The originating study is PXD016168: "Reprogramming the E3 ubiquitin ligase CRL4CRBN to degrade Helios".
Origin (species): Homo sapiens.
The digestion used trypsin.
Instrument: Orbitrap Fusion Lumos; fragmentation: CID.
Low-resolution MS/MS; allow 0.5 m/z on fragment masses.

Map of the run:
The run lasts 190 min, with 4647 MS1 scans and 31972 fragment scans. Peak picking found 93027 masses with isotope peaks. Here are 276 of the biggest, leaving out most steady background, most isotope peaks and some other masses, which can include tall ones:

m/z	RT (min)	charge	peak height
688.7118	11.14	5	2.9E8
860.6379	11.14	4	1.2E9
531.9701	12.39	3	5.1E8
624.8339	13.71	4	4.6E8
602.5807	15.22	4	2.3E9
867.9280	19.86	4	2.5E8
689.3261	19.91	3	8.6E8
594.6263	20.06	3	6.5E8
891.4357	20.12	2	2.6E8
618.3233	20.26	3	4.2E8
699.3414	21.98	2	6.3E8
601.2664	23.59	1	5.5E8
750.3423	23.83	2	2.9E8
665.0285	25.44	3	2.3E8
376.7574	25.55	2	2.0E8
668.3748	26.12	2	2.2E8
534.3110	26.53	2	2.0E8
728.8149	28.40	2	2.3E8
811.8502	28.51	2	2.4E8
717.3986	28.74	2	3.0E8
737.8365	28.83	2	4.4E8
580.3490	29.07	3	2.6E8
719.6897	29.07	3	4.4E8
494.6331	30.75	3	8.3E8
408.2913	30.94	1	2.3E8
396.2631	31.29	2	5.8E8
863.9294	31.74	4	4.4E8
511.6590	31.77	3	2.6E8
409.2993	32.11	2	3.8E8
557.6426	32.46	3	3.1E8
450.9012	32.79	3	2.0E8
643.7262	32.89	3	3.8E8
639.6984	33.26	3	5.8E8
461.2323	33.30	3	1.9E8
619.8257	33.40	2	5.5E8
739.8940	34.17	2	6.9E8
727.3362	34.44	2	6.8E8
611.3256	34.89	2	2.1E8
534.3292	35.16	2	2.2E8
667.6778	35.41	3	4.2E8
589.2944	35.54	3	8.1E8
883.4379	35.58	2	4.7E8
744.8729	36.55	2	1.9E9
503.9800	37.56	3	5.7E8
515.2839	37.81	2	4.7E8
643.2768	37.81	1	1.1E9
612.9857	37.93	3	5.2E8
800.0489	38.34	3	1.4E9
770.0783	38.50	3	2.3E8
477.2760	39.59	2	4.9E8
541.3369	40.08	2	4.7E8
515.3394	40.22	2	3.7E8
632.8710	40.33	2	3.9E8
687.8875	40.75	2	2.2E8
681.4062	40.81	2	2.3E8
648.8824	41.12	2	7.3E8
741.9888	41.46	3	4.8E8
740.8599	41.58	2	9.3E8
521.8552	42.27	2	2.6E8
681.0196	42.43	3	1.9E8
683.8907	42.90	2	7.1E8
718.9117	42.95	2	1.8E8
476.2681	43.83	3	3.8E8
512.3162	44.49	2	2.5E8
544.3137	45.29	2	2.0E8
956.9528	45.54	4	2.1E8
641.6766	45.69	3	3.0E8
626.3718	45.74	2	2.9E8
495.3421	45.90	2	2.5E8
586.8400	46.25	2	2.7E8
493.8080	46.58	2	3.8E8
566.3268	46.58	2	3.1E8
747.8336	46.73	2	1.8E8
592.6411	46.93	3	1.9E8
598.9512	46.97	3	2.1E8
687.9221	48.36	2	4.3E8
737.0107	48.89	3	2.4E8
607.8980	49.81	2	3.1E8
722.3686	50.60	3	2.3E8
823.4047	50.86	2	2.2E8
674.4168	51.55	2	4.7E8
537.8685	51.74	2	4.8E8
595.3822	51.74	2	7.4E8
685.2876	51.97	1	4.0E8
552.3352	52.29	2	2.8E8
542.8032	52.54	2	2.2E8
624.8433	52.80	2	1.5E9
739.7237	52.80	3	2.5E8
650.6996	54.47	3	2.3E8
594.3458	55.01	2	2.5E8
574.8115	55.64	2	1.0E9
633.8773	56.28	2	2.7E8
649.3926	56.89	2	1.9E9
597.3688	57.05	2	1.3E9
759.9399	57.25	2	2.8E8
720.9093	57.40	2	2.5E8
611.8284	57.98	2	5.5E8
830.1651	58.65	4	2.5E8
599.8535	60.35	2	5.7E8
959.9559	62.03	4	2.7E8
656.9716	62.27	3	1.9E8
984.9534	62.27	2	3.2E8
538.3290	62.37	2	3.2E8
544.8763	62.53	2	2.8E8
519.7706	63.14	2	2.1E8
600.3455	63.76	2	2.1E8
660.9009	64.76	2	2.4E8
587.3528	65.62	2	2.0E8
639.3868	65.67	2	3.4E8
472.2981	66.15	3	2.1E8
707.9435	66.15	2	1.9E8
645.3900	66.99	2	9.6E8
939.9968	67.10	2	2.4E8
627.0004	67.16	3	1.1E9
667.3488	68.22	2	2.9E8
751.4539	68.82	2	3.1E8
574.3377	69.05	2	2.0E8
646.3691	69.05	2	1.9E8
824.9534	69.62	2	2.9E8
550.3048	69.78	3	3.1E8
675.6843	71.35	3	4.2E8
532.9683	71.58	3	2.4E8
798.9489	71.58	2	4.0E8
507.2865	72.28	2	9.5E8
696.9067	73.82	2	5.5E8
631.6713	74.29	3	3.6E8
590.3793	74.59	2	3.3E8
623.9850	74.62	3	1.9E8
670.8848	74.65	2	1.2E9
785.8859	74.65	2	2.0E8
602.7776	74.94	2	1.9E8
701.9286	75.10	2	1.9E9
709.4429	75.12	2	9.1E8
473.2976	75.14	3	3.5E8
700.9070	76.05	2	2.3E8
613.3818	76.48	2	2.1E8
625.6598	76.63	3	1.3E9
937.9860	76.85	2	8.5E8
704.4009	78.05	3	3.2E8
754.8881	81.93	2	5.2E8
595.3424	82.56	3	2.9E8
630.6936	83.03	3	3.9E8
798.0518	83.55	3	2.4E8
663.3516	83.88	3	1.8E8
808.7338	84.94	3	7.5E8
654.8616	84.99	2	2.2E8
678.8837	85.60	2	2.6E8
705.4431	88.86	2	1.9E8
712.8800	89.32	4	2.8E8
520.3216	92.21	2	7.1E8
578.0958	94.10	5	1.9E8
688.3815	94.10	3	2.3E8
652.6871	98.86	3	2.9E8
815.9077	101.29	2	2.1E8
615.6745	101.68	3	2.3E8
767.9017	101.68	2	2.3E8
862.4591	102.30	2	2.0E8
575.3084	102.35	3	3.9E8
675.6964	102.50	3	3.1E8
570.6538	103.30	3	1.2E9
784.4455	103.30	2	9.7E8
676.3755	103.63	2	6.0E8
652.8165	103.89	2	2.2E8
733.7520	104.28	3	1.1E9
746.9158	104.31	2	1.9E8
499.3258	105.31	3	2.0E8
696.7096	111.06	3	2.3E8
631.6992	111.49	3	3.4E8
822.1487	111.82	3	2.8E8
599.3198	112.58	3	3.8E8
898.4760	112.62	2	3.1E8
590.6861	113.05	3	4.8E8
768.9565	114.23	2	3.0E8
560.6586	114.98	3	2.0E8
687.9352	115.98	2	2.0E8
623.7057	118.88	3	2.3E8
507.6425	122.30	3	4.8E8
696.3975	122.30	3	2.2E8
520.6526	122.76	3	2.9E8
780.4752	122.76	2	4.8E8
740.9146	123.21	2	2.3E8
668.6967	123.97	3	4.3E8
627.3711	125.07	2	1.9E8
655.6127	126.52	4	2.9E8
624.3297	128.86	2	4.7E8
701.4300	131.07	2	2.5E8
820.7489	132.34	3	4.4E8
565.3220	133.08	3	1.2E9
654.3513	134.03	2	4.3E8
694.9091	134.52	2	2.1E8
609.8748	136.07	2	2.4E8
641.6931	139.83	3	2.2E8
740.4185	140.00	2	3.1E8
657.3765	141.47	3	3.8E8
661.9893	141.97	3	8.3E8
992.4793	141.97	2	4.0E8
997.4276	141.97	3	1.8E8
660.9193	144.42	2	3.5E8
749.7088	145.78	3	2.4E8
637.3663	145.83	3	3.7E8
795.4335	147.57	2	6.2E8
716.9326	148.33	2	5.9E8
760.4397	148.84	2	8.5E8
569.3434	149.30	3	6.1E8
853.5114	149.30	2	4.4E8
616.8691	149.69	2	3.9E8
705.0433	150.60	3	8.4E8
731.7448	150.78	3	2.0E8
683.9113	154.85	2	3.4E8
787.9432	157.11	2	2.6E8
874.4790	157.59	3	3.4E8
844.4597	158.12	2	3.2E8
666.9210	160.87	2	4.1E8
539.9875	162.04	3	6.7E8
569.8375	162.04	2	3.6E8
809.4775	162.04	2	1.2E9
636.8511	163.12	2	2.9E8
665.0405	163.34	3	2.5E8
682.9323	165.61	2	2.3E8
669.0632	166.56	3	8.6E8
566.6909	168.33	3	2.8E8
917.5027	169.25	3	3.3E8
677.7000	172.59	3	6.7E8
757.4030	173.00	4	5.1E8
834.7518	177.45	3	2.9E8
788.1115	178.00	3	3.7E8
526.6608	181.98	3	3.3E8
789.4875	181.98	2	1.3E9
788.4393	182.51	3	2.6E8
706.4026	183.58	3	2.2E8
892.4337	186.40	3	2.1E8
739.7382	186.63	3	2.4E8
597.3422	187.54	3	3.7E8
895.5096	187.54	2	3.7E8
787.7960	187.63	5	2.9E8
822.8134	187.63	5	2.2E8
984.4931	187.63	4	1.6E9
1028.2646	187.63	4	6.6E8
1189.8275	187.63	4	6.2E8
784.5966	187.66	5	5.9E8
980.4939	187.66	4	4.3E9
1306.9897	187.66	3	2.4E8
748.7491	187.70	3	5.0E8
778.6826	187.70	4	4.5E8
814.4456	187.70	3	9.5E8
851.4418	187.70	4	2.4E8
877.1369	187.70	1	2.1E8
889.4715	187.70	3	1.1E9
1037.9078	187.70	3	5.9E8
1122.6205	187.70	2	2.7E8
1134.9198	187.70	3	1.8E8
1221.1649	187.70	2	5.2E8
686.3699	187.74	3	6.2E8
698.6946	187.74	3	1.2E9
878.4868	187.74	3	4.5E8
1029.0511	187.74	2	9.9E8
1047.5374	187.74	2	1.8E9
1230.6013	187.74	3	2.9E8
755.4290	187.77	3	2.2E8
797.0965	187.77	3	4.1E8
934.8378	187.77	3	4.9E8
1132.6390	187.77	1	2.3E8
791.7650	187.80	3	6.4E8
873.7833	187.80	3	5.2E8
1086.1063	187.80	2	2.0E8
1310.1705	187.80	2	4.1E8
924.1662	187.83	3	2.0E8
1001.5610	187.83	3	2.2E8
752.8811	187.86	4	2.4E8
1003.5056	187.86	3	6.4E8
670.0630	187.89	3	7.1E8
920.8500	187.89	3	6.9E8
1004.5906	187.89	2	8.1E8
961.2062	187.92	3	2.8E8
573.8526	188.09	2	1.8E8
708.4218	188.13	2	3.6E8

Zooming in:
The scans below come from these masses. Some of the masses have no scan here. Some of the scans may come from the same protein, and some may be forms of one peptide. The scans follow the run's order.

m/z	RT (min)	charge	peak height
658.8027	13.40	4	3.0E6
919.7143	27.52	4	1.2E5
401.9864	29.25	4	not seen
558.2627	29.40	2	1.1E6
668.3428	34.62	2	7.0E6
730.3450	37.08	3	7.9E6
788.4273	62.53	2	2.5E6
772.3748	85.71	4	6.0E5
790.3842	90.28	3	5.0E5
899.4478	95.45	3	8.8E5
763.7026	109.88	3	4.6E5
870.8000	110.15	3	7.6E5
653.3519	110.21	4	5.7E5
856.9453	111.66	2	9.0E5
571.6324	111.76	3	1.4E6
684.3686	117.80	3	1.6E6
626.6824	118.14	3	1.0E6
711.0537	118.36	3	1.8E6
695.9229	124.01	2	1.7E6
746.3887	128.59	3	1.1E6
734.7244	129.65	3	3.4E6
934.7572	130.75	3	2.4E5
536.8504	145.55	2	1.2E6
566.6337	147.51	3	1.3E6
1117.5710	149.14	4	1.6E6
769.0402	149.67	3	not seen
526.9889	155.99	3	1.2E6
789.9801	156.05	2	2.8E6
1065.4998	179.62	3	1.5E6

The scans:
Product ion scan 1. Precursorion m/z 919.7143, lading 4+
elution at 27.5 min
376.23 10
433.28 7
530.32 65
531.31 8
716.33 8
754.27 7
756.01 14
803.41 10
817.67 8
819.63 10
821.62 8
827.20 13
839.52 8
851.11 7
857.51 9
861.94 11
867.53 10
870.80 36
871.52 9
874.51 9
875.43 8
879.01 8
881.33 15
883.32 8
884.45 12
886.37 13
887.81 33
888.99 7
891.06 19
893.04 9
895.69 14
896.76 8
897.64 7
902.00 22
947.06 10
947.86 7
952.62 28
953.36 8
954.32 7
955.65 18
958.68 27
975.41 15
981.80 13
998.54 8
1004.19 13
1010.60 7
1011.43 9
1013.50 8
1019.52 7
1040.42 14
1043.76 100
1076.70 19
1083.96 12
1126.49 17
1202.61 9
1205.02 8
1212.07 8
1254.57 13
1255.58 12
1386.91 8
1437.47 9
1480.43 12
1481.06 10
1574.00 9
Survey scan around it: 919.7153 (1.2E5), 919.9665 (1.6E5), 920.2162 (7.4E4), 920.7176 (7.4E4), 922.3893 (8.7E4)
Annotation:
  530.32 y3
  1076.70 b15^2
  955.65 y14^2
  1126.49 b7
  756.01 b10^2
  886.37 y6-18
  1254.57 b8
  1083.96 y16^2
  1255.58 b8 M+1
  803.41 y5
  376.23 y1
  1481.06 b22^2
  1574.00 b23^2
  1202.61 y18-18^2
  1437.47 b21^2
  1386.91 b20^2
  531.31 y3 M+1
  716.33 y4
  1212.07 y18^2
  998.54 b6
  433.28 y2
  1010.60 y15-18^2
  1019.52 y15^2
Suggested sequence: (tmt)-QQQQQQQQQQQQQQQ(deam)QQQHVTSWPGK(tmt), probability 0.20; else (tmt)-QQQQQQQQQQQQQQ(deam)QQQQHVTSWPGK(tmt), probability 0.20; else (tmt)-QQQQQQQQQQQQ(deam)QQQQQQHVTSWPGK(tmt), probability 0.20; else (tmt)-QQQQQQQQQQQQQ(deam)QQQQQHVTSWPGK(tmt), probability 0.10; else anything else, probability 0.30
Same sequence; the site is what is uncertain.
From: Vascular endothelial zinc finger 1 (VEZF1, Q14119), if the peptide is right

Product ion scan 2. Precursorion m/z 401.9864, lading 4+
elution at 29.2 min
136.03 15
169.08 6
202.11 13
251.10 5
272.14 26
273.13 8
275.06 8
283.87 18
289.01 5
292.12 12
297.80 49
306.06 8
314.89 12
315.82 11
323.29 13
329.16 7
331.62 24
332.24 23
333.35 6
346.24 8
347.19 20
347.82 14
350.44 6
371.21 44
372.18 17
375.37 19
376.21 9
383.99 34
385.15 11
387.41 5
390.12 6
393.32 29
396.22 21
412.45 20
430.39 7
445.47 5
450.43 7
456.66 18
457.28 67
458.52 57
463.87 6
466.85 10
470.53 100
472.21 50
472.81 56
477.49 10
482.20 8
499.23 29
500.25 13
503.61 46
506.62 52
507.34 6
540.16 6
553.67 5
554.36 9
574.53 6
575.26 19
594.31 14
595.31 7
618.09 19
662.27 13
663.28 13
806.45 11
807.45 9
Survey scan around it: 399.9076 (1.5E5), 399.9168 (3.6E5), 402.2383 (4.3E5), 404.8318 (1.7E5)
Annotation:
  457.28 b2
  506.62 y8^2
  472.21 b6^2
  297.80 b3^2
  371.21 y3
  383.99 y9^3
  499.23 y4
  272.14 y2
  331.62 y5^2
  412.45 b8^3
  347.19 b4^2
  618.09 b8^2
  575.26 y9^2
  456.66 y7^2
  136.03 immonium Y
  594.31 b3
  662.27 y5
  500.25 y4 M+1
  806.45 b5
  482.20 y4-17
  329.16 b1
  595.31 b3 M+1
Suggested sequence: (tmt)-VQHVIHYQVPR, probability 0.99
From: ATP-dependent RNA helicase DDX24 (DDX24, Q9GZR7)

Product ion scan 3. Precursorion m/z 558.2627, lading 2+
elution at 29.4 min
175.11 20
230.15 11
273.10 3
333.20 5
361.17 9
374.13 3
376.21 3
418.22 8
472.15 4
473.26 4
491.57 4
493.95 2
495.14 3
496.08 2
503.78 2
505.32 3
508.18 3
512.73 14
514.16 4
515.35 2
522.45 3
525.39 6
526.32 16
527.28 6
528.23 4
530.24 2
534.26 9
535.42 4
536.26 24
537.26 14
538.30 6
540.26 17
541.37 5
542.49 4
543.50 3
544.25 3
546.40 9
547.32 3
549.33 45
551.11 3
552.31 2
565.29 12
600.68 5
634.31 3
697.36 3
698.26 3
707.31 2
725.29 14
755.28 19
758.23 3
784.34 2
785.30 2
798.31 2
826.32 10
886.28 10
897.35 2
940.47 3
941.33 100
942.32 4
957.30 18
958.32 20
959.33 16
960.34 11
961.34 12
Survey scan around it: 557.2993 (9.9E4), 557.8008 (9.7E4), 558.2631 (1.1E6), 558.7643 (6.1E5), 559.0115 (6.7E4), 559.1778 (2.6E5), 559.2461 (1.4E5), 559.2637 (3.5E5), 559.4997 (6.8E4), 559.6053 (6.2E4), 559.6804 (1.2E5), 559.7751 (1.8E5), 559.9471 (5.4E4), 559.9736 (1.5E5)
Annotation:
  941.33 b6
  549.33 p-18^2
  175.11 y1
  755.28 y6
  725.29 b4
  565.29 b3
  826.32 b5
  534.26 y4-17
  361.17 b1
  418.22 b2
  333.20 a1
  942.32 b6 M+1
  535.42 y4-17 M+1
  273.10 y2-17
  698.26 y5
  551.11 y4
  374.13 y3-17
  798.31 a5
  707.31 b4-18
Suggested sequence: (tmt)-MGFC(cam)TDR, probability 0.99
From: Hydroxymethylglutaryl-CoA synthase, cytoplasmic (HMGCS1, Q01581)

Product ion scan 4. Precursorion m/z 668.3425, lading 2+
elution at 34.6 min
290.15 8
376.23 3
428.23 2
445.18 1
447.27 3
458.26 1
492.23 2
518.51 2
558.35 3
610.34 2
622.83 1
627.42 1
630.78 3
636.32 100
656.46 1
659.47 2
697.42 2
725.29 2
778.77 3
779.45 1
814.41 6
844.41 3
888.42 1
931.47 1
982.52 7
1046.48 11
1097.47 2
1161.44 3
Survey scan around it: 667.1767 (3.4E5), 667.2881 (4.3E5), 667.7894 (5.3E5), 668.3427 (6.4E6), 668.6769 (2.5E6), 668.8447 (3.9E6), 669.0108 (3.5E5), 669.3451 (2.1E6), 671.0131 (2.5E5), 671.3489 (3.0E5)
Annotation:
  1046.48 b7
  290.15 y2
  1161.44 b8
  844.41 y7
  659.47 p-18^2
  492.23 b2
  931.47 b6
Suggested sequence: (tmt)-M(ox)DNVLIDDR, probability 0.90
From: Peptidyl-prolyl cis-trans isomerase-like 4 (PPIL4, Q8WUA2)

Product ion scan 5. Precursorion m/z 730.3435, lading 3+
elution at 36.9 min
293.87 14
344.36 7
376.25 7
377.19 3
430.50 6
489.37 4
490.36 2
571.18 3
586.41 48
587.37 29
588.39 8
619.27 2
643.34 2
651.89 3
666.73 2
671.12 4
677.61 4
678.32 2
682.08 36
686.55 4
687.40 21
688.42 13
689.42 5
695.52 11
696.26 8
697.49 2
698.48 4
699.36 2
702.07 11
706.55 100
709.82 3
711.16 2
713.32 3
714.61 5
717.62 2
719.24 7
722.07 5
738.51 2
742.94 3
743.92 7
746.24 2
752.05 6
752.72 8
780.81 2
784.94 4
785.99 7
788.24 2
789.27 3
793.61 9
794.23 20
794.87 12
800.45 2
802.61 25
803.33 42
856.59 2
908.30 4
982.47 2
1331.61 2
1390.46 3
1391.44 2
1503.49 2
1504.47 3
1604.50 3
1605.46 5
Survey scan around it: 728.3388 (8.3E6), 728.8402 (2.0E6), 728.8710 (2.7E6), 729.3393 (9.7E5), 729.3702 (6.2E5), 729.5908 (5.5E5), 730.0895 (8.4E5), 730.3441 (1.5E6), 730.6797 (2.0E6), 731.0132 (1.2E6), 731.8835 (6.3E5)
Annotation:
  586.41 y3
  802.61 b14^2
  687.40 y4
  293.87 y3^2
  794.87 y12^2
  695.52 b12^2
  793.61 b14-18^2
  376.25 y1
  785.99 y12-18^2
  344.36 y4^2
  752.05 b13^2
  489.37 y2
  713.32 b6-17
  377.19 y1 M+1
  742.94 b13-18^2
  800.45 y5
Suggested sequence: DHANYEEDENGDITPIK(tmt), probability 0.75; else anything else, probability 0.25
From: M-phase phosphoprotein 6 (MPHOSPH6, Q99547), if the peptide is right

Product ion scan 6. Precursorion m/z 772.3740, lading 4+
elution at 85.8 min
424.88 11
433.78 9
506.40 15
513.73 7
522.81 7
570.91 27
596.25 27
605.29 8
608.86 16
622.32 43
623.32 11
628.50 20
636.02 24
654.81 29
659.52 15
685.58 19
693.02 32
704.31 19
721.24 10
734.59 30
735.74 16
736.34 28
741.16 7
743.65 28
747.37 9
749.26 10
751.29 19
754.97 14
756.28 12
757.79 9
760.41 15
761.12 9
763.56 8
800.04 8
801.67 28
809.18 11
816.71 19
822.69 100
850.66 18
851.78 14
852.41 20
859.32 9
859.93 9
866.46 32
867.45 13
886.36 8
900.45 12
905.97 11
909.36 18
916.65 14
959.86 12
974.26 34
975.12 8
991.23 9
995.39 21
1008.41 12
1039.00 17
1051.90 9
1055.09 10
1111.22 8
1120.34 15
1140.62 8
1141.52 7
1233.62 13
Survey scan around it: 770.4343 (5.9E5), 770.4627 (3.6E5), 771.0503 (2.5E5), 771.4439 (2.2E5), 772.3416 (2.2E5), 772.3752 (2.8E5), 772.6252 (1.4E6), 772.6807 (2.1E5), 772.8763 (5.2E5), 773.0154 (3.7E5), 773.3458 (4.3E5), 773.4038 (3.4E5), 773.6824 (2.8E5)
Annotation:
  822.69 y20^3
  622.32 b4
  974.26 y16^2
  866.46 y7
  693.02 b10^2 or y17^3
  801.67 y13^2
  570.91 b8^2
  636.02 y10^2
  628.50 b9^2
  685.58 y11^2
  506.40 b7^2
  1120.34 y18^2
  916.65 y15^2
  867.45 y7 M+1
  809.18 b12^2
  623.32 b4 M+1
  424.88 b6^2
  859.32 b13^2
  1111.22 b17^2 or y18-18^2
  800.04 b12-18^2
  1140.62 b8
  741.16 y18-18^3
  1141.52 b8 M+1
Suggested sequence: (tmt)-PHSAPEYEDETMTVYQIPIHSEQR, probability 0.90
From: Zinc phosphodiesterase ELAC protein 2 (ELAC2, Q9BQ52)

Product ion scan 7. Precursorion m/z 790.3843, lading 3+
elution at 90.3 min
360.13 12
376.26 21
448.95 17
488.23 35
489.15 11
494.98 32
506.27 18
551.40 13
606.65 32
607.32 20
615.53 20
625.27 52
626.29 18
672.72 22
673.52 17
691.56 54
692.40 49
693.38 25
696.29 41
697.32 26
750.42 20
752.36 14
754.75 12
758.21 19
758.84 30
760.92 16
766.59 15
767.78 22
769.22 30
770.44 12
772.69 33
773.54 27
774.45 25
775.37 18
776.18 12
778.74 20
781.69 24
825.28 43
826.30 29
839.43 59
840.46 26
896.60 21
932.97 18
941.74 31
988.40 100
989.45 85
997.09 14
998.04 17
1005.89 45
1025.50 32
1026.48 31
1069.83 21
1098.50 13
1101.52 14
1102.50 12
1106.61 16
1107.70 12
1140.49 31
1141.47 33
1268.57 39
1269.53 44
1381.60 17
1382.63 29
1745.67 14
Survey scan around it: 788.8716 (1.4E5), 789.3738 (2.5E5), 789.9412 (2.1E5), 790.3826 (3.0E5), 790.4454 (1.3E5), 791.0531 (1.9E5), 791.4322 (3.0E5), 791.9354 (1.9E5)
Annotation:
  988.40 y8
  839.43 b5 or y14^2
  691.56 b10^2
  625.27 y5
  1005.89 b15^2
  825.28 y7
  696.29 y6
  1268.57 b9
  488.23 y4
  772.69 b11^2
  1025.50 b7
  494.98 y8^2
  941.74 b14^2
  1140.49 b8
  826.30 y7 M+1
  672.72 y11^2
  1069.83 b16^2
  607.32 y5-18
  615.53 y10^2
  626.29 y5 M+1
  506.27 b2
  1381.60 b10
  448.95 y11^3 or b6^2
  1101.52 y9
  1098.50 b17^2
  551.40 y9^2
  1102.50 y9 M+1
  360.13 y3
  489.15 y4 M+1
Suggested sequence: (tmt)-YLGEFGEDQIYEAHQQGR, probability 0.99
From: Marginal zone B- and B1-cell-specific protein (MZB1, Q8WU39)

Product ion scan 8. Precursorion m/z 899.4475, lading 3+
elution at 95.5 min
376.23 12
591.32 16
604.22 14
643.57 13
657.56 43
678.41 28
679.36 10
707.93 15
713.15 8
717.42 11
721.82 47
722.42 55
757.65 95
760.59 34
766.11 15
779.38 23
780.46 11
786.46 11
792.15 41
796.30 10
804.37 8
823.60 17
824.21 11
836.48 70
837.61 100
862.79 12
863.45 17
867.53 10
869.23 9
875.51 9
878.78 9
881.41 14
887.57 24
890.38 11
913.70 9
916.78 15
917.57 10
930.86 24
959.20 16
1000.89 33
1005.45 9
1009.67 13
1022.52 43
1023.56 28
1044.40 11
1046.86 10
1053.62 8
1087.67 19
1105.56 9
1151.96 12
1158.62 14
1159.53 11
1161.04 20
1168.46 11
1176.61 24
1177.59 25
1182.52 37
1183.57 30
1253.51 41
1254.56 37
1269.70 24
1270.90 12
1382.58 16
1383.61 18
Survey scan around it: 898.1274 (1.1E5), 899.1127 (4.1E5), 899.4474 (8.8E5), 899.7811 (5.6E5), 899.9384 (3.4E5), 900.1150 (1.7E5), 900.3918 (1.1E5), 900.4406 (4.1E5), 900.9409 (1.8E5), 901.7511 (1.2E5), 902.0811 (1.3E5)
Annotation:
  837.61 b13^2
  757.65 b12^2
  836.48 y6
  721.82 b11^2
  1022.52 y7
  657.56 b10^2
  1253.51 y9
  1254.56 y9 M+1
  1182.52 y8
  760.59 y11^2
  1183.57 y8 M+1
  678.41 y4
  1023.56 y7 M+1
  930.86 b14^2
  1176.61 b9
  779.38 y5
  591.32 y3
  1382.58 y10
  959.20 b15^2
  604.22 b3
  1158.62 b9-18
  1009.67 b16^2
  376.23 y1
  890.38 y14^2
  717.42 b4
  780.46 y5 M+1
  679.36 y4 M+1
  1005.45 y7-17
  1105.56 b8
  804.37 b5
Suggested sequence: (tmt)-MNEISLSTAHEAC(cam)WGTSSQK(tmt) as its M+1 isotope, probability 0.99
From: NEDD4-binding protein 2 (N4BP2, Q86UW6)

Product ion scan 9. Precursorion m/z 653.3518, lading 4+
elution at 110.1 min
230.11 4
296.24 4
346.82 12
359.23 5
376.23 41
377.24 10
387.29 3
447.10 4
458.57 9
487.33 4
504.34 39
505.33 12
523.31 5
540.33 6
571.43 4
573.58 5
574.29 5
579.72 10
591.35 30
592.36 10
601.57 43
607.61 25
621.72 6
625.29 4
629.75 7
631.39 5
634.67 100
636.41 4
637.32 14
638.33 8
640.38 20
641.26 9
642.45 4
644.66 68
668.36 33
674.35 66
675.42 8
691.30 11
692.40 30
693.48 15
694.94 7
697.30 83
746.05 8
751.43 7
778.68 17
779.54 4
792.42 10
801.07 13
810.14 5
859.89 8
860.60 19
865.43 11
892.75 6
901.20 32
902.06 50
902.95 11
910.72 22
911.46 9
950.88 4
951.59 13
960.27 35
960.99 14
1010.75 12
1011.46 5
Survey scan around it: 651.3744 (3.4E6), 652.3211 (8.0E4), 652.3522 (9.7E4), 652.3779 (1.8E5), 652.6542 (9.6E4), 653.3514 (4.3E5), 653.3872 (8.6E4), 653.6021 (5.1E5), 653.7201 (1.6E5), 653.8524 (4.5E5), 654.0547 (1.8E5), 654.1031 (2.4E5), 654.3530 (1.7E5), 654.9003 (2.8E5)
Annotation:
  376.23 y1
  504.34 y2
  960.27 b16^2
  668.36 y16^3
  591.35 y3
  692.40 y4
  910.72 b15^2
  778.68 b13^2
  693.48 y4 M+1
  1010.75 b17^2
  346.82 y4^2
  505.33 y2 M+1
  592.36 y3 M+1
  377.24 y1 M+1
  859.89 b14^2
  359.23 y1-17
  574.29 y3-17
  487.33 y2-17
  296.24 y3^2
Suggested sequence: (tmt)-GAYSVGPLHSDLEYTVTSQK(tmt), probability 0.99
From: BOS complex subunit NOMO1 (NOMO1, Q15155) (or a close relative)

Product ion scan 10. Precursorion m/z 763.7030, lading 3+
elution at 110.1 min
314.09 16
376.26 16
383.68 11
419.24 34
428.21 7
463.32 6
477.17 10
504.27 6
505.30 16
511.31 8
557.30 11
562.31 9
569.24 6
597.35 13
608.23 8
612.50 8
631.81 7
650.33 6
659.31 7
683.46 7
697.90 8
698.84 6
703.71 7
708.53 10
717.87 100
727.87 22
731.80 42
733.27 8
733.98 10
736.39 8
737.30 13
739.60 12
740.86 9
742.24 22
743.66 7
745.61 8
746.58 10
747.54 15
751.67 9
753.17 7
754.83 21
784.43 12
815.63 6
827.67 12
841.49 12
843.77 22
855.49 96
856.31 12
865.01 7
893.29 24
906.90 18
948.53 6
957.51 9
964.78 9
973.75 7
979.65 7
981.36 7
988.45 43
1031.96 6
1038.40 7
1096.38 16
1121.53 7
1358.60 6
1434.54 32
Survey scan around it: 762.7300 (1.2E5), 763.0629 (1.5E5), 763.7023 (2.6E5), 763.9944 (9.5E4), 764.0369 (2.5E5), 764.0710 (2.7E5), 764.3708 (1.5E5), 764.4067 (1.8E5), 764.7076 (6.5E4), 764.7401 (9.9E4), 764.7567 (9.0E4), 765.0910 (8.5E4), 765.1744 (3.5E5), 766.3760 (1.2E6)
Annotation:
  717.87 y12^2
  855.49 b7
  988.45 b16^2
  1434.54 y12
  906.90 b15^2
  1096.38 y9
  314.09 y3
  737.30 y6
  597.35 b10^2
  841.49 b14^2
  784.43 b6
  856.31 b7 M+1
  477.17 y4
  511.31 b3
  612.50 b4
  608.23 y5
  981.36 y8
  683.46 b5
  753.17 y13^2
  979.65 b16-18^2
  1031.96 b17^2
Suggested sequence: (tmt)-APLTATAPQLDDEEMYSAH, probability 0.99
From: Marginal zone B- and B1-cell-specific protein (MZB1, Q8WU39)

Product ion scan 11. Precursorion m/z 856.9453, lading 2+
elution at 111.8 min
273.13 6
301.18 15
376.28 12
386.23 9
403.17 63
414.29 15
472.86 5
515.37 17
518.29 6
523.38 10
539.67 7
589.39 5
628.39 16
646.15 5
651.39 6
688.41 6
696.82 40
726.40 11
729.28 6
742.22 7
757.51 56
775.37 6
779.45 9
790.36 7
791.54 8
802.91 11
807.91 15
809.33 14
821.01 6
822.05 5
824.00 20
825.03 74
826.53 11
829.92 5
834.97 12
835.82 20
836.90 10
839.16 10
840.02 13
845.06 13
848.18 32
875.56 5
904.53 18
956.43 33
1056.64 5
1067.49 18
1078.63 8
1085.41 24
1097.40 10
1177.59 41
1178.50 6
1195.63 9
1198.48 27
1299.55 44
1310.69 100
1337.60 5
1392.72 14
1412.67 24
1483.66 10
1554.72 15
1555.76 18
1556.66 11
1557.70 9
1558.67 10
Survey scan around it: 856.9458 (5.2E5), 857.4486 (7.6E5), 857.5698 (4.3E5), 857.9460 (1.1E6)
Annotation:
  1310.69 b9
  403.17 y4
  757.51 b5
  1299.55 y11
  1177.59 b8-18
  956.43 y8
  848.18 p-18^2
  1198.48 y10
  1085.41 y9
  1412.67 y12
  1067.49 b7
  904.53 b6
  515.37 b3
  628.39 b4
  414.29 b2
  301.18 b1
  809.33 y7
  386.23 a2
  1195.63 b8
  1178.50 b8-18 M+1
  518.29 y5
  273.13 a1
  646.15 y6
Suggested sequence: (tmt)-AITLEFYQDGNGR, probability 0.99
From: BOS complex subunit NOMO1 (NOMO1, Q15155) (or a close relative)

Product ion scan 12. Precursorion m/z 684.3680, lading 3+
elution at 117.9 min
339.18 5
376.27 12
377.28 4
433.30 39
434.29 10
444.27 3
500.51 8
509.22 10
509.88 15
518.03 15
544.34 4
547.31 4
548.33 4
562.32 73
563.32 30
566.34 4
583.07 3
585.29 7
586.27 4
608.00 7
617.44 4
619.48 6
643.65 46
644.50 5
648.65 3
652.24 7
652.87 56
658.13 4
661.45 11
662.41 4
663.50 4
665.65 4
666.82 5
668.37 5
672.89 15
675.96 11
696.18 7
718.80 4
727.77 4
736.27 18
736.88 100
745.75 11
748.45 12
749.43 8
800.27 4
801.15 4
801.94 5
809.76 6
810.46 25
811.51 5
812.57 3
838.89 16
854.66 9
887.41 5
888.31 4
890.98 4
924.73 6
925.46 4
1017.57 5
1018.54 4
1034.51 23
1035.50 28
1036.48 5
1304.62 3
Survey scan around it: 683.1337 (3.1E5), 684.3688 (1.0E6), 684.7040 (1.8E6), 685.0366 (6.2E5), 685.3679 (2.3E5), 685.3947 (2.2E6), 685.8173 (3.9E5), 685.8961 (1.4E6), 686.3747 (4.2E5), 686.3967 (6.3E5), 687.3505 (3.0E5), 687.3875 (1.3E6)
Annotation:
  562.32 y3
  643.65 b10-18^2
  433.30 y2
  563.32 y3 M+1
  1034.51 b7
  838.89 b14^2
  518.03 b7^2
  376.27 y1
  748.45 y5
  661.45 y4
  745.75 b12^2
  434.29 y2 M+1
  509.22 y8^2 or b7-18^2
  887.41 b6
  1017.57 y8
  544.34 y3-18
  377.28 y1 M+1
  566.34 b8^2
  547.31 b3
  662.41 y4 M+1
  888.31 b6 M+1
  583.07 y9^2
Suggested sequence: (tmt)-VMSPENFPTASVEGK(tmt), probability 0.99
From: Chromodomain-helicase-DNA-binding protein 9 (CHD9, Q3L8U1)

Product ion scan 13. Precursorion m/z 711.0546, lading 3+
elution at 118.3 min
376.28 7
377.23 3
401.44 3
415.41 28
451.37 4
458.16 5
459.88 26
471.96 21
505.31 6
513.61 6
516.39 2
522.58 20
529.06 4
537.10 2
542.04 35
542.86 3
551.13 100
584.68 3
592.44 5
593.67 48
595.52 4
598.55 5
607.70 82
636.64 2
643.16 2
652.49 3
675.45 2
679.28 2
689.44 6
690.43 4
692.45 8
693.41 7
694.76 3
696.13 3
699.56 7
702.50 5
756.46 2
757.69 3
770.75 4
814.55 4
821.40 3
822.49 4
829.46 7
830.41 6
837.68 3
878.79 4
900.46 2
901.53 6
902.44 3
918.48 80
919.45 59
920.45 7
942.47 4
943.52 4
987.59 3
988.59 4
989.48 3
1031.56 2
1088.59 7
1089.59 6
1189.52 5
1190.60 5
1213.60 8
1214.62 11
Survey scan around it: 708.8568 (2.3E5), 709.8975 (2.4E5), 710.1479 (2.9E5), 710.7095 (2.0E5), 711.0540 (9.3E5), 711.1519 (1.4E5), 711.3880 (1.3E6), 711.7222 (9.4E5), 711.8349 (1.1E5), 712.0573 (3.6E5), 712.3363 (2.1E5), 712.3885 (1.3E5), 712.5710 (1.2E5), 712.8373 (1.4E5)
Annotation:
  551.13 b8^2
  607.70 b9^2
  918.48 y6
  919.45 y6 M+1
  542.04 b8-18^2
  415.41 b5^2
  459.88 y6^2
  471.96 b6^2
  522.58 b7^2
  692.45 b4
  1213.60 b9
  829.46 b5
  376.28 y1
  1088.59 y8
  505.31 y2
  1089.59 y8 M+1
  592.44 y3
  595.52 y9^2
  942.47 b6
  821.40 y5
  377.23 y1 M+1
  516.39 y7^2
  900.46 y6-18
  1031.56 y7
Suggested sequence: (tmt)-IDSFHITGLPDNSEK(tmt), probability 0.99
From: Intermembrane lipid transfer protein VPS13A (VPS13A, Q96RL7)

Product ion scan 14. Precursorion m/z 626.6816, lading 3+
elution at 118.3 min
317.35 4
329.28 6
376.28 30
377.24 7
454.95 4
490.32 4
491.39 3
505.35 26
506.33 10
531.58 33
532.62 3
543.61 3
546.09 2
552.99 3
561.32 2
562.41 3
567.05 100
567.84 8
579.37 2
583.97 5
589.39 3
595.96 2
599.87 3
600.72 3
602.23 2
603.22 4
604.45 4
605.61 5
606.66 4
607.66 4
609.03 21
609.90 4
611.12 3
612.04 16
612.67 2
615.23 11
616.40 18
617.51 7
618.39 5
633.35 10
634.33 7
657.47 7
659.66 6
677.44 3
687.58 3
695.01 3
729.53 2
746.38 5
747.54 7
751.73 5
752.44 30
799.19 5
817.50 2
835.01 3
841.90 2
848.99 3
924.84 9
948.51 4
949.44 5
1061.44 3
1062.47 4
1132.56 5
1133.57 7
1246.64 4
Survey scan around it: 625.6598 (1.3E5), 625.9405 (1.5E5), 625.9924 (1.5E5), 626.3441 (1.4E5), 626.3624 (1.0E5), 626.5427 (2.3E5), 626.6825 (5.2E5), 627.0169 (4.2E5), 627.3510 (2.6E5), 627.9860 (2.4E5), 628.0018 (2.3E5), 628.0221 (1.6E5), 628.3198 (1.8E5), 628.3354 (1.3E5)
Annotation:
  567.05 b8^2
  531.58 b7^2
  376.28 y1
  505.35 y2
  616.40 y3-17
  615.23 y3-18
  633.35 y3
  506.33 y2 M+1
  617.51 y3-17 M+1
  377.24 y1 M+1
  746.38 y4
  1132.56 b8
  948.51 b6
  603.22 b3
  1061.44 b7
  817.50 y5
Suggested sequence: (tmt)-EIMSEEIALQEK(tmt), probability 0.99
From: NEDD4-binding protein 2 (N4BP2, Q86UW6)

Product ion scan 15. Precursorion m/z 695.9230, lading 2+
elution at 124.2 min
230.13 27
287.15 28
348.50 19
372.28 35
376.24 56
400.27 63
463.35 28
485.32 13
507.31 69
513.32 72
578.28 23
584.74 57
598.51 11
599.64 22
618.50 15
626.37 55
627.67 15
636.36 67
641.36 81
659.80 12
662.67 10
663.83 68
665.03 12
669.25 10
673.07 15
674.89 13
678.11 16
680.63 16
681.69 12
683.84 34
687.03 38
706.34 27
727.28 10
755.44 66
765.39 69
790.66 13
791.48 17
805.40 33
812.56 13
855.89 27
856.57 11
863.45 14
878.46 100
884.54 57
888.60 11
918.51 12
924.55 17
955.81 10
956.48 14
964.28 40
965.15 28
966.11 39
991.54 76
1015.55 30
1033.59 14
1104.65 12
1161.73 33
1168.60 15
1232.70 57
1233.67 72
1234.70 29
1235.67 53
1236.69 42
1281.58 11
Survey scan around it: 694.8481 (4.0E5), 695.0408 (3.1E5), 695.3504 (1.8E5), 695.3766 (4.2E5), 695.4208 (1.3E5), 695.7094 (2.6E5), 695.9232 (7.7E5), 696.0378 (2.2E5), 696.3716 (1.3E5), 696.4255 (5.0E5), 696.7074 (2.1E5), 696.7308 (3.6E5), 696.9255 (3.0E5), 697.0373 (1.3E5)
Annotation:
  878.46 y5
  991.54 y6
  513.32 b3
  507.31 y2
  765.39 y4
  636.36 y3
  755.44 b5
  400.27 b2
  884.54 b6
  376.24 y1
  626.37 b4
  687.03 p-18^2
  372.28 a2
  1015.55 b7
  287.15 b1
  485.32 a3
  1104.65 y7
Suggested sequence: (tmt)-GIILEEMK(tmt), probability 0.99
From: Chromodomain-helicase-DNA-binding protein 9 (CHD9, Q3L8U1)

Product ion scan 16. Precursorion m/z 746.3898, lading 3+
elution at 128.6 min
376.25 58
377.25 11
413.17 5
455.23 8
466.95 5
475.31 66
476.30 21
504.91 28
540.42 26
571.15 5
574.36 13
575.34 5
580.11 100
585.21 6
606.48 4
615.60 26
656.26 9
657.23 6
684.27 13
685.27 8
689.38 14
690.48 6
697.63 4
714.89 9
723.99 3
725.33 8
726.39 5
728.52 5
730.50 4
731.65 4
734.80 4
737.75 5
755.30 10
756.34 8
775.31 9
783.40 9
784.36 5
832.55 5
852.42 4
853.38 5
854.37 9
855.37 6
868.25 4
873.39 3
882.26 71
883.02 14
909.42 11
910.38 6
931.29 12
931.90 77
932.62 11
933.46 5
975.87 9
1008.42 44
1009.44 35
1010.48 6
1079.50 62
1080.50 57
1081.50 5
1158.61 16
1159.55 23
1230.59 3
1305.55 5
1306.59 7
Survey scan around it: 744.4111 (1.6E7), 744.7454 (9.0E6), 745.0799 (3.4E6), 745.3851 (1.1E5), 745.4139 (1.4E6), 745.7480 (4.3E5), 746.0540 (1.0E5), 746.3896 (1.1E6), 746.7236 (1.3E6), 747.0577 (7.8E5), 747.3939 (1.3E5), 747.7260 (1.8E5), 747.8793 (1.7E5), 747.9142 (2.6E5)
Annotation:
  580.11 y8^2
  931.90 b15^2
  882.26 b14^2
  475.31 y2
  1079.50 b8
  376.25 y1
  1008.42 b7
  1009.44 b7 M+1
  504.91 b7^2
  615.60 y9^2
  540.42 b8^2
  1159.55 b9-17
  476.30 y2 M+1
  1158.61 y8
  689.38 y4
  574.36 y3
  377.25 y1 M+1
  932.62 y6
  909.42 b6
  775.31 b12^2 or y12^2
  690.48 y4 M+1
  910.38 b6 M+1
  933.46 y6 M+1
  1305.55 b10
  832.55 b13^2
  466.95 y6^2
  728.52 y5-18
  575.34 y3 M+1
  852.42 b5
Suggested sequence: (tmt)-ENSEYGVAPEWGDVVK(tmt), probability 0.99
From: Chromodomain-helicase-DNA-binding protein 9 (CHD9, Q3L8U1)

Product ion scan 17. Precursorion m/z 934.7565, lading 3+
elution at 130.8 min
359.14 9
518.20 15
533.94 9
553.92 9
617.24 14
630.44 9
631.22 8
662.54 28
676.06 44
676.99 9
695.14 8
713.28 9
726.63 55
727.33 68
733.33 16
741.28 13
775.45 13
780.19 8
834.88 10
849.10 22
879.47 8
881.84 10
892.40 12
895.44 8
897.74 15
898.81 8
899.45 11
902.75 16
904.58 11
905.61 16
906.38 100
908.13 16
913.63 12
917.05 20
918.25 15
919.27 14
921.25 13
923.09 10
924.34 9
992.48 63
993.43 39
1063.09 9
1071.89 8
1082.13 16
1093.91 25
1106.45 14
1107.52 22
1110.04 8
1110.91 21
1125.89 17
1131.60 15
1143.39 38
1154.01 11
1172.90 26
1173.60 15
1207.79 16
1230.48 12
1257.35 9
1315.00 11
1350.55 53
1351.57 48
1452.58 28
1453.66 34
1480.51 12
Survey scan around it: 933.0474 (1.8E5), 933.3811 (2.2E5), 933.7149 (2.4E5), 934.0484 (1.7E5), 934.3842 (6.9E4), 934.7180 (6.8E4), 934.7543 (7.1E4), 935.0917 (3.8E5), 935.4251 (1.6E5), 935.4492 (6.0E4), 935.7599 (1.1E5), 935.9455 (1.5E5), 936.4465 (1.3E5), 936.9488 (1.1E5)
Annotation:
  906.38 b13^2
  992.48 y8
  726.63 b10^2
  1350.55 y11
  1351.57 y11 M+1
  676.06 y11^2
  993.43 y8 M+1
  1143.39 b17^2
  1452.58 b10
  662.54 b9^2
  1093.91 b16^2
  849.10 b12^2
  1207.79 b18^2
  518.20 y4
  1106.45 y9
  617.24 y5
  775.45 b11^2 or a5
  1315.00 b20^2
  834.88 y20^3
  553.92 y9^2
  1257.35 b19^2
  780.19 y6
  895.44 y7
Suggested sequence: (tmt)-AHFFADM(ox)EEEPFNPDYVEVDR, probability 0.99
From: Chromodomain-helicase-DNA-binding protein 9 (CHD9, Q3L8U1)

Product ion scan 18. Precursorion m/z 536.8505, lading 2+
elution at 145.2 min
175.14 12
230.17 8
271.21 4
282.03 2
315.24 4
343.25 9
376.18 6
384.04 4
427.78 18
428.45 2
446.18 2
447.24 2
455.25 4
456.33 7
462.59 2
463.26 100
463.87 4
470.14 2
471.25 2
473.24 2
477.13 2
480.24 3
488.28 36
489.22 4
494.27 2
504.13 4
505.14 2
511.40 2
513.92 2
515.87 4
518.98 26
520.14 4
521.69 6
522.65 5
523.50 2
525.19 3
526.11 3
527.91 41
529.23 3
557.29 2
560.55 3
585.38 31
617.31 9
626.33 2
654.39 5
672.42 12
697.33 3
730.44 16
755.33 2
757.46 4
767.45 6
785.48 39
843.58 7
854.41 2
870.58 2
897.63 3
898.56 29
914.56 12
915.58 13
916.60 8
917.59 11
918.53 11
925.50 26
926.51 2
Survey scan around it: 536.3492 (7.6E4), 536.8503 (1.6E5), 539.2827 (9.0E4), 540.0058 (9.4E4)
Annotation:
  527.91 p-18^2
  785.48 b5
  488.28 y4
  585.38 b3
  898.56 b6
  730.44 y6
  672.42 b4
  175.14 y1
  617.31 y5
  343.25 b1
  456.33 b2
  767.45 b5-18
  654.39 b4-18
  315.24 a1
  489.22 y4 M+1
  757.46 a5
  271.21 y2-17
  557.29 a3
  870.58 a6
  471.25 y4-17
Suggested sequence: (tmt)-LIESLLR, probability 0.65; else (tmt)-LLESLIR, probability 0.25; else (tmt)-ILESILR, probability 0.05
The sequence fits with Ile and with Leu.
From: CCR4-NOT transcription complex subunit 1 (CNOT1, A5YKK6) (or a close relative)

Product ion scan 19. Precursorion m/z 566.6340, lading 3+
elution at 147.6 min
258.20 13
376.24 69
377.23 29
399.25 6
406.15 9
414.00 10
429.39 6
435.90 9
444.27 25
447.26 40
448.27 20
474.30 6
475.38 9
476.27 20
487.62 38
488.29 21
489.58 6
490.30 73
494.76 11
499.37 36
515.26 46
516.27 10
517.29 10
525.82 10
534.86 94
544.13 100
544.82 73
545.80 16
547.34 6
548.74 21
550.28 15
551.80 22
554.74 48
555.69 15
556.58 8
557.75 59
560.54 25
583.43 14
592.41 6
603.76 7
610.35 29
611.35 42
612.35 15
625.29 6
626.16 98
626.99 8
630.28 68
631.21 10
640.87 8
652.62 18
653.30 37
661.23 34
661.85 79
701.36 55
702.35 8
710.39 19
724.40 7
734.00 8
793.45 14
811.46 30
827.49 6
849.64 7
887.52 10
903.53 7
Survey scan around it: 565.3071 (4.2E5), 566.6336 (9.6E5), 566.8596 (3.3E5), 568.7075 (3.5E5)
Annotation:
  534.86 b7^2
  490.30 b6-18^2
  630.28 y6
  701.36 y7
  515.26 y5
  499.37 b6^2
  811.46 b5
  444.27 y8^2
  710.39 b4
  793.45 b5-18
  583.43 b8-18^2
  258.20 y5^2
  494.76 y9^2
  516.27 y5 M+1
  631.21 y6 M+1
  887.52 y8
  525.82 b7-18^2
  702.35 y7 M+1
  640.87 b9^2 or y11-18^2
  592.41 b8^2
  547.34 b3
Suggested sequence: (tmt)-AVFYTWADPVGSR, probability 0.99
From: Intermembrane lipid transfer protein VPS13A (VPS13A, Q96RL7)

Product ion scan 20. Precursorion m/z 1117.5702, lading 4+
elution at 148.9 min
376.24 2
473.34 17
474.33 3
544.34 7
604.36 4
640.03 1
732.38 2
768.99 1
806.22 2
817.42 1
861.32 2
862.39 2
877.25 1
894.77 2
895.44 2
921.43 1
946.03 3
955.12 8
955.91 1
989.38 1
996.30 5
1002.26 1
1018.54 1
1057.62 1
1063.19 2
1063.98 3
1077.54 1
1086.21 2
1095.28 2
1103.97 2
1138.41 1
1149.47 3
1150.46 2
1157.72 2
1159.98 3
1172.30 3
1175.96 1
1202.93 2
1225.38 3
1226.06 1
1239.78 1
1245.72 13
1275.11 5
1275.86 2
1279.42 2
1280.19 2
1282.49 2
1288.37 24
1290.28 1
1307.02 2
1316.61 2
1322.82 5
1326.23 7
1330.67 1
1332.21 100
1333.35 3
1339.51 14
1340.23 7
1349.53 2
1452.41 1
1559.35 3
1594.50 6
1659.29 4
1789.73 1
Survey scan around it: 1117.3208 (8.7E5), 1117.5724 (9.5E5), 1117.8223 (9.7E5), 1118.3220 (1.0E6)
Annotation:
  1332.21 b35^3
  1288.37 b34^3
  473.34 y2
  1339.51 b24^2
  1245.72 b33^3
  955.12 b16^2
  1275.11 b23^2
  604.36 y3
  1659.29 b30^2
  474.33 y2 M+1
  1159.98 b31^3
  1559.35 b28^2
  1149.47 y7
  1279.42 y21^2
  1150.46 y7 M+1
  1103.97 b19^2
  861.32 y5
Suggested sequence: (tmt)-SHGQHTSLPLTFTN(deam)SAPTVSGVVEPQTLAEC(cam)QEQMPK(tmt) as its M+1 isotope, probability 0.45; else (tmt)-SHGQHTSLPLTFTNSAPTVSGVVEPQTLAEC(cam)QEQMPK(tmt) as its M+2 isotope, probability 0.30; else (tmt)-SHGQHTSLPLTFTNSAPTVSGVVEPQ(deam)TLAEC(cam)QEQMPK(tmt) as its M+1 isotope, probability 0.10; else anything else, probability 0.15
The extra dalton could be deamidation or an isotope peak.
From: NEDD4-binding protein 2 (N4BP2, Q86UW6)

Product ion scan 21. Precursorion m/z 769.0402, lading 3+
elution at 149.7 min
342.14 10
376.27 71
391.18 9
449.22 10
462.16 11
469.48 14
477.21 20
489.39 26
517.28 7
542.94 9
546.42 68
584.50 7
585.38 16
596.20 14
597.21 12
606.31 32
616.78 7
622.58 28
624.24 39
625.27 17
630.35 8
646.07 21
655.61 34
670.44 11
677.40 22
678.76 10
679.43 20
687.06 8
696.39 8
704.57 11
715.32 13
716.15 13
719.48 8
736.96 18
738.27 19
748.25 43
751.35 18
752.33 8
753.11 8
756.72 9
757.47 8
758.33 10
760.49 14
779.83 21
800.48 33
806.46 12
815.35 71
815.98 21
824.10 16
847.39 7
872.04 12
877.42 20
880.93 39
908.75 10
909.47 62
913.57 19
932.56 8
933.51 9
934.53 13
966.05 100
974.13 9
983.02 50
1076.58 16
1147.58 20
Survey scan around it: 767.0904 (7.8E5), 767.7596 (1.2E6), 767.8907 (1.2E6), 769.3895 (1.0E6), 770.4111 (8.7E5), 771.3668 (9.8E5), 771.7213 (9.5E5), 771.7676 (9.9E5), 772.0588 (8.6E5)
Annotation: none made
Suggested sequence: none found

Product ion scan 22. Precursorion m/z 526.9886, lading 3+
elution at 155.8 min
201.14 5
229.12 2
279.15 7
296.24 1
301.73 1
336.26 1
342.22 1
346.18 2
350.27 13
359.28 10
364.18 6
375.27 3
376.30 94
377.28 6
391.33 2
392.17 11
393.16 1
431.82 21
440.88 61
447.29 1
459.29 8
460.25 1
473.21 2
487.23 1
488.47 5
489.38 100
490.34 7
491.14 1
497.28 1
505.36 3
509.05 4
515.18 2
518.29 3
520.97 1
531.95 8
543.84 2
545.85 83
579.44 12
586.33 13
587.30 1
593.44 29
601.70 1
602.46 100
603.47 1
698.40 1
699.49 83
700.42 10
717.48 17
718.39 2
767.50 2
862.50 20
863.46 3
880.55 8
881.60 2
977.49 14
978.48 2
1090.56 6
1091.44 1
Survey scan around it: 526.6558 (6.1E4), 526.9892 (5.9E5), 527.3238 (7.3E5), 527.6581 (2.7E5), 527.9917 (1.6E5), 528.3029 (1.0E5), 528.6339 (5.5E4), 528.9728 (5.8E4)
Annotation:
  602.46 y3
  489.38 y2
  376.30 y1
  699.49 b4
  545.85 b7^2
  440.88 y5^2
  593.44 b8-18^2
  431.82 b5^2
  862.50 b5
  717.48 y4
  977.49 b6
  586.33 b3
  350.27 b4^2
  700.42 b4 M+1
  359.28 y4^2 or y1-17
  880.55 y5
  490.34 y2 M+1
  377.28 y1 M+1
  1090.56 b7
  488.47 y6-18^2
  863.46 b5 M+1
  978.48 b6 M+1
  718.39 y4 M+1
  881.60 y5 M+1
  603.47 y3 M+1
  1091.44 b7 M+1
  587.30 b3 M+1
Suggested sequence: (tmt)-DQLIYN(deam)LLK(tmt), probability 0.95
From: L-lactate dehydrogenase A chain (LDHA, P00338)

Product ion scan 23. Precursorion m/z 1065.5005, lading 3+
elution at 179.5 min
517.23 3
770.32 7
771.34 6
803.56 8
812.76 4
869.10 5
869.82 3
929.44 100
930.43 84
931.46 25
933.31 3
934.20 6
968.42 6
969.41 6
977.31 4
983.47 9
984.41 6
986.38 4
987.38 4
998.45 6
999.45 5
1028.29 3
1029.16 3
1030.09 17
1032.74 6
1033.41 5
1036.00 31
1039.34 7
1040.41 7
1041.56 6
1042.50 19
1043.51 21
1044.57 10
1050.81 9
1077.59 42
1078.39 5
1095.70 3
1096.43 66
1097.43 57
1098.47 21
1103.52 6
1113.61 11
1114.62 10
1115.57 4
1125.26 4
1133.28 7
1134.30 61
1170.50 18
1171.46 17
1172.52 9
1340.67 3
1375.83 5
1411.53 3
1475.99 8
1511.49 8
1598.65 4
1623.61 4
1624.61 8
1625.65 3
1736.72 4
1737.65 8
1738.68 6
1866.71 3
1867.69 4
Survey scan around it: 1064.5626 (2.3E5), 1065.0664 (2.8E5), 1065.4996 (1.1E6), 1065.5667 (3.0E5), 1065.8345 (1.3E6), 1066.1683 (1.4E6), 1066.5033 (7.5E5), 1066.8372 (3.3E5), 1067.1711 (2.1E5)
Annotation:
  929.44 y9
  1096.43 b8
  1097.43 b8 M+1
  1042.50 y10
  1113.61 y11
  1114.62 y11 M+1
  983.47 b7
  998.45 b8-98
  984.41 b7 M+1
  869.10 b14^2
  999.45 b8-98 M+1
  1736.72 b14
  1623.61 b13
  517.23 y5
  933.31 b15^2
Suggested sequence: (tmt)-AEAES(ph)DALPDDTVIESEALPSDIAAEAR, probability 0.80; else anything else, probability 0.20
From: ATP-dependent RNA helicase DDX24 (DDX24, Q9GZR7), if the peptide is right

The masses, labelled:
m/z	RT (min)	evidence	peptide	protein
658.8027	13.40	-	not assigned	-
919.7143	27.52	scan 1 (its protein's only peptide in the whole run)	(tmt)-QQQQQQQQQQQQQQQ(deam)QQQHVTSWPGK(tmt) (only a guess)	VEZF1, if the peptide is right (rests on one peptide)
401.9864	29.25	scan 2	(tmt)-VQHVIHYQVPR	DDX24
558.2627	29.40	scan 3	(tmt)-MGFC(cam)TDR	HMGCS1
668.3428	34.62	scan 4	(tmt)-M(ox)DNVLIDDR	PPIL4
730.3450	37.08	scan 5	DHANYEEDENGDITPIK(tmt) (uncertain)	MPHOSPH6, if the peptide is right
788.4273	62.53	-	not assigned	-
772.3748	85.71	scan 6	(tmt)-PHSAPEYEDETMTVYQIPIHSEQR	ELAC2
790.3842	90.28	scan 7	(tmt)-YLGEFGEDQIYEAHQQGR	MZB1
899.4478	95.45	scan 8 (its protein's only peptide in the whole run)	(tmt)-MNEISLSTAHEAC(cam)WGTSSQK(tmt) as its M+1 isotope	N4BP2 (rests on one peptide)
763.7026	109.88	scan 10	(tmt)-APLTATAPQLDDEEMYSAH	MZB1
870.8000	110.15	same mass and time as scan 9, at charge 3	(tmt)-GAYSVGPLHSDLEYTVTSQK(tmt)	NOMO1 (or a close relative)
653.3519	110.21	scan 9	(tmt)-GAYSVGPLHSDLEYTVTSQK(tmt)	NOMO1 (or a close relative)
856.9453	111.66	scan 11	(tmt)-AITLEFYQDGNGR	NOMO1 (or a close relative)
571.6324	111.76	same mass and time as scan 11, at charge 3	(tmt)-AITLEFYQDGNGR	NOMO1 (or a close relative)
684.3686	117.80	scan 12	(tmt)-VMSPENFPTASVEGK(tmt)	CHD9
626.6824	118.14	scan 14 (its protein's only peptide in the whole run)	(tmt)-EIMSEEIALQEK(tmt)	N4BP2 (rests on one peptide)
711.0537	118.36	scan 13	(tmt)-IDSFHITGLPDNSEK(tmt)	VPS13A
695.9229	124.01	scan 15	(tmt)-GIILEEMK(tmt)	CHD9
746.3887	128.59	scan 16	(tmt)-ENSEYGVAPEWGDVVK(tmt)	CHD9
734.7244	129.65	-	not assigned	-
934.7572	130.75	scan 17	(tmt)-AHFFADM(ox)EEEPFNPDYVEVDR	CHD9
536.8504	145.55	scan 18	(tmt)-LIESLLR (I or L uncertain)	CNOT1 (or a close relative)
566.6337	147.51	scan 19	(tmt)-AVFYTWADPVGSR	VPS13A
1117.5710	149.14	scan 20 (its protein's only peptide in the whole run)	(tmt)-SHGQHTSLPLTFTN(deam)SAPTVSGVVEPQTLAEC(cam)QEQMPK(tmt) as its M+1 isotope (uncertain)	N4BP2 (rests on one peptide)
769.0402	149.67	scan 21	not assigned	-
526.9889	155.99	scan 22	(tmt)-DQLIYN(deam)LLK(tmt)	LDHA
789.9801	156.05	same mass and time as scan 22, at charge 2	(tmt)-DQLIYN(deam)LLK(tmt)	LDHA
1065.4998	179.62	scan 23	(tmt)-AEAES(ph)DALPDDTVIESEALPSDIAAEAR (uncertain)	DDX24, if the peptide is right

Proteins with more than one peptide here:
- Scans 7 and 10: 2 peptides of Marginal zone B- and B1-cell-specific protein (MZB1, Q8WU39). These scans cover residues 25-43 and 146-163 of its 189 residues.
- Scans 8, 14 and 20: 3 peptides of NEDD4-binding protein 2 (N4BP2, Q86UW6). These scans cover residues 918-937, 968-1004 and 1495-1506 of its 1770 residues.
- Scans 9 and 11: 2 peptides of BOS complex subunit NOMO1 (NOMO1, Q15155). These scans cover residues 599-611 and 836-855 of its 1222 residues. Each could also come from a close relative.
- Scans 12, 15, 16 and 17: 4 peptides of Chromodomain-helicase-DNA-binding protein 9 (CHD9, Q3L8U1). These scans cover residues 548-562, 757-777, 2039-2046 and 2589-2604 of its 2897 residues.
- Scans 13 and 19: 2 peptides of Intermembrane lipid transfer protein VPS13A (VPS13A, Q96RL7). These scans cover residues 537-551 and 2444-2456 of its 3174 residues.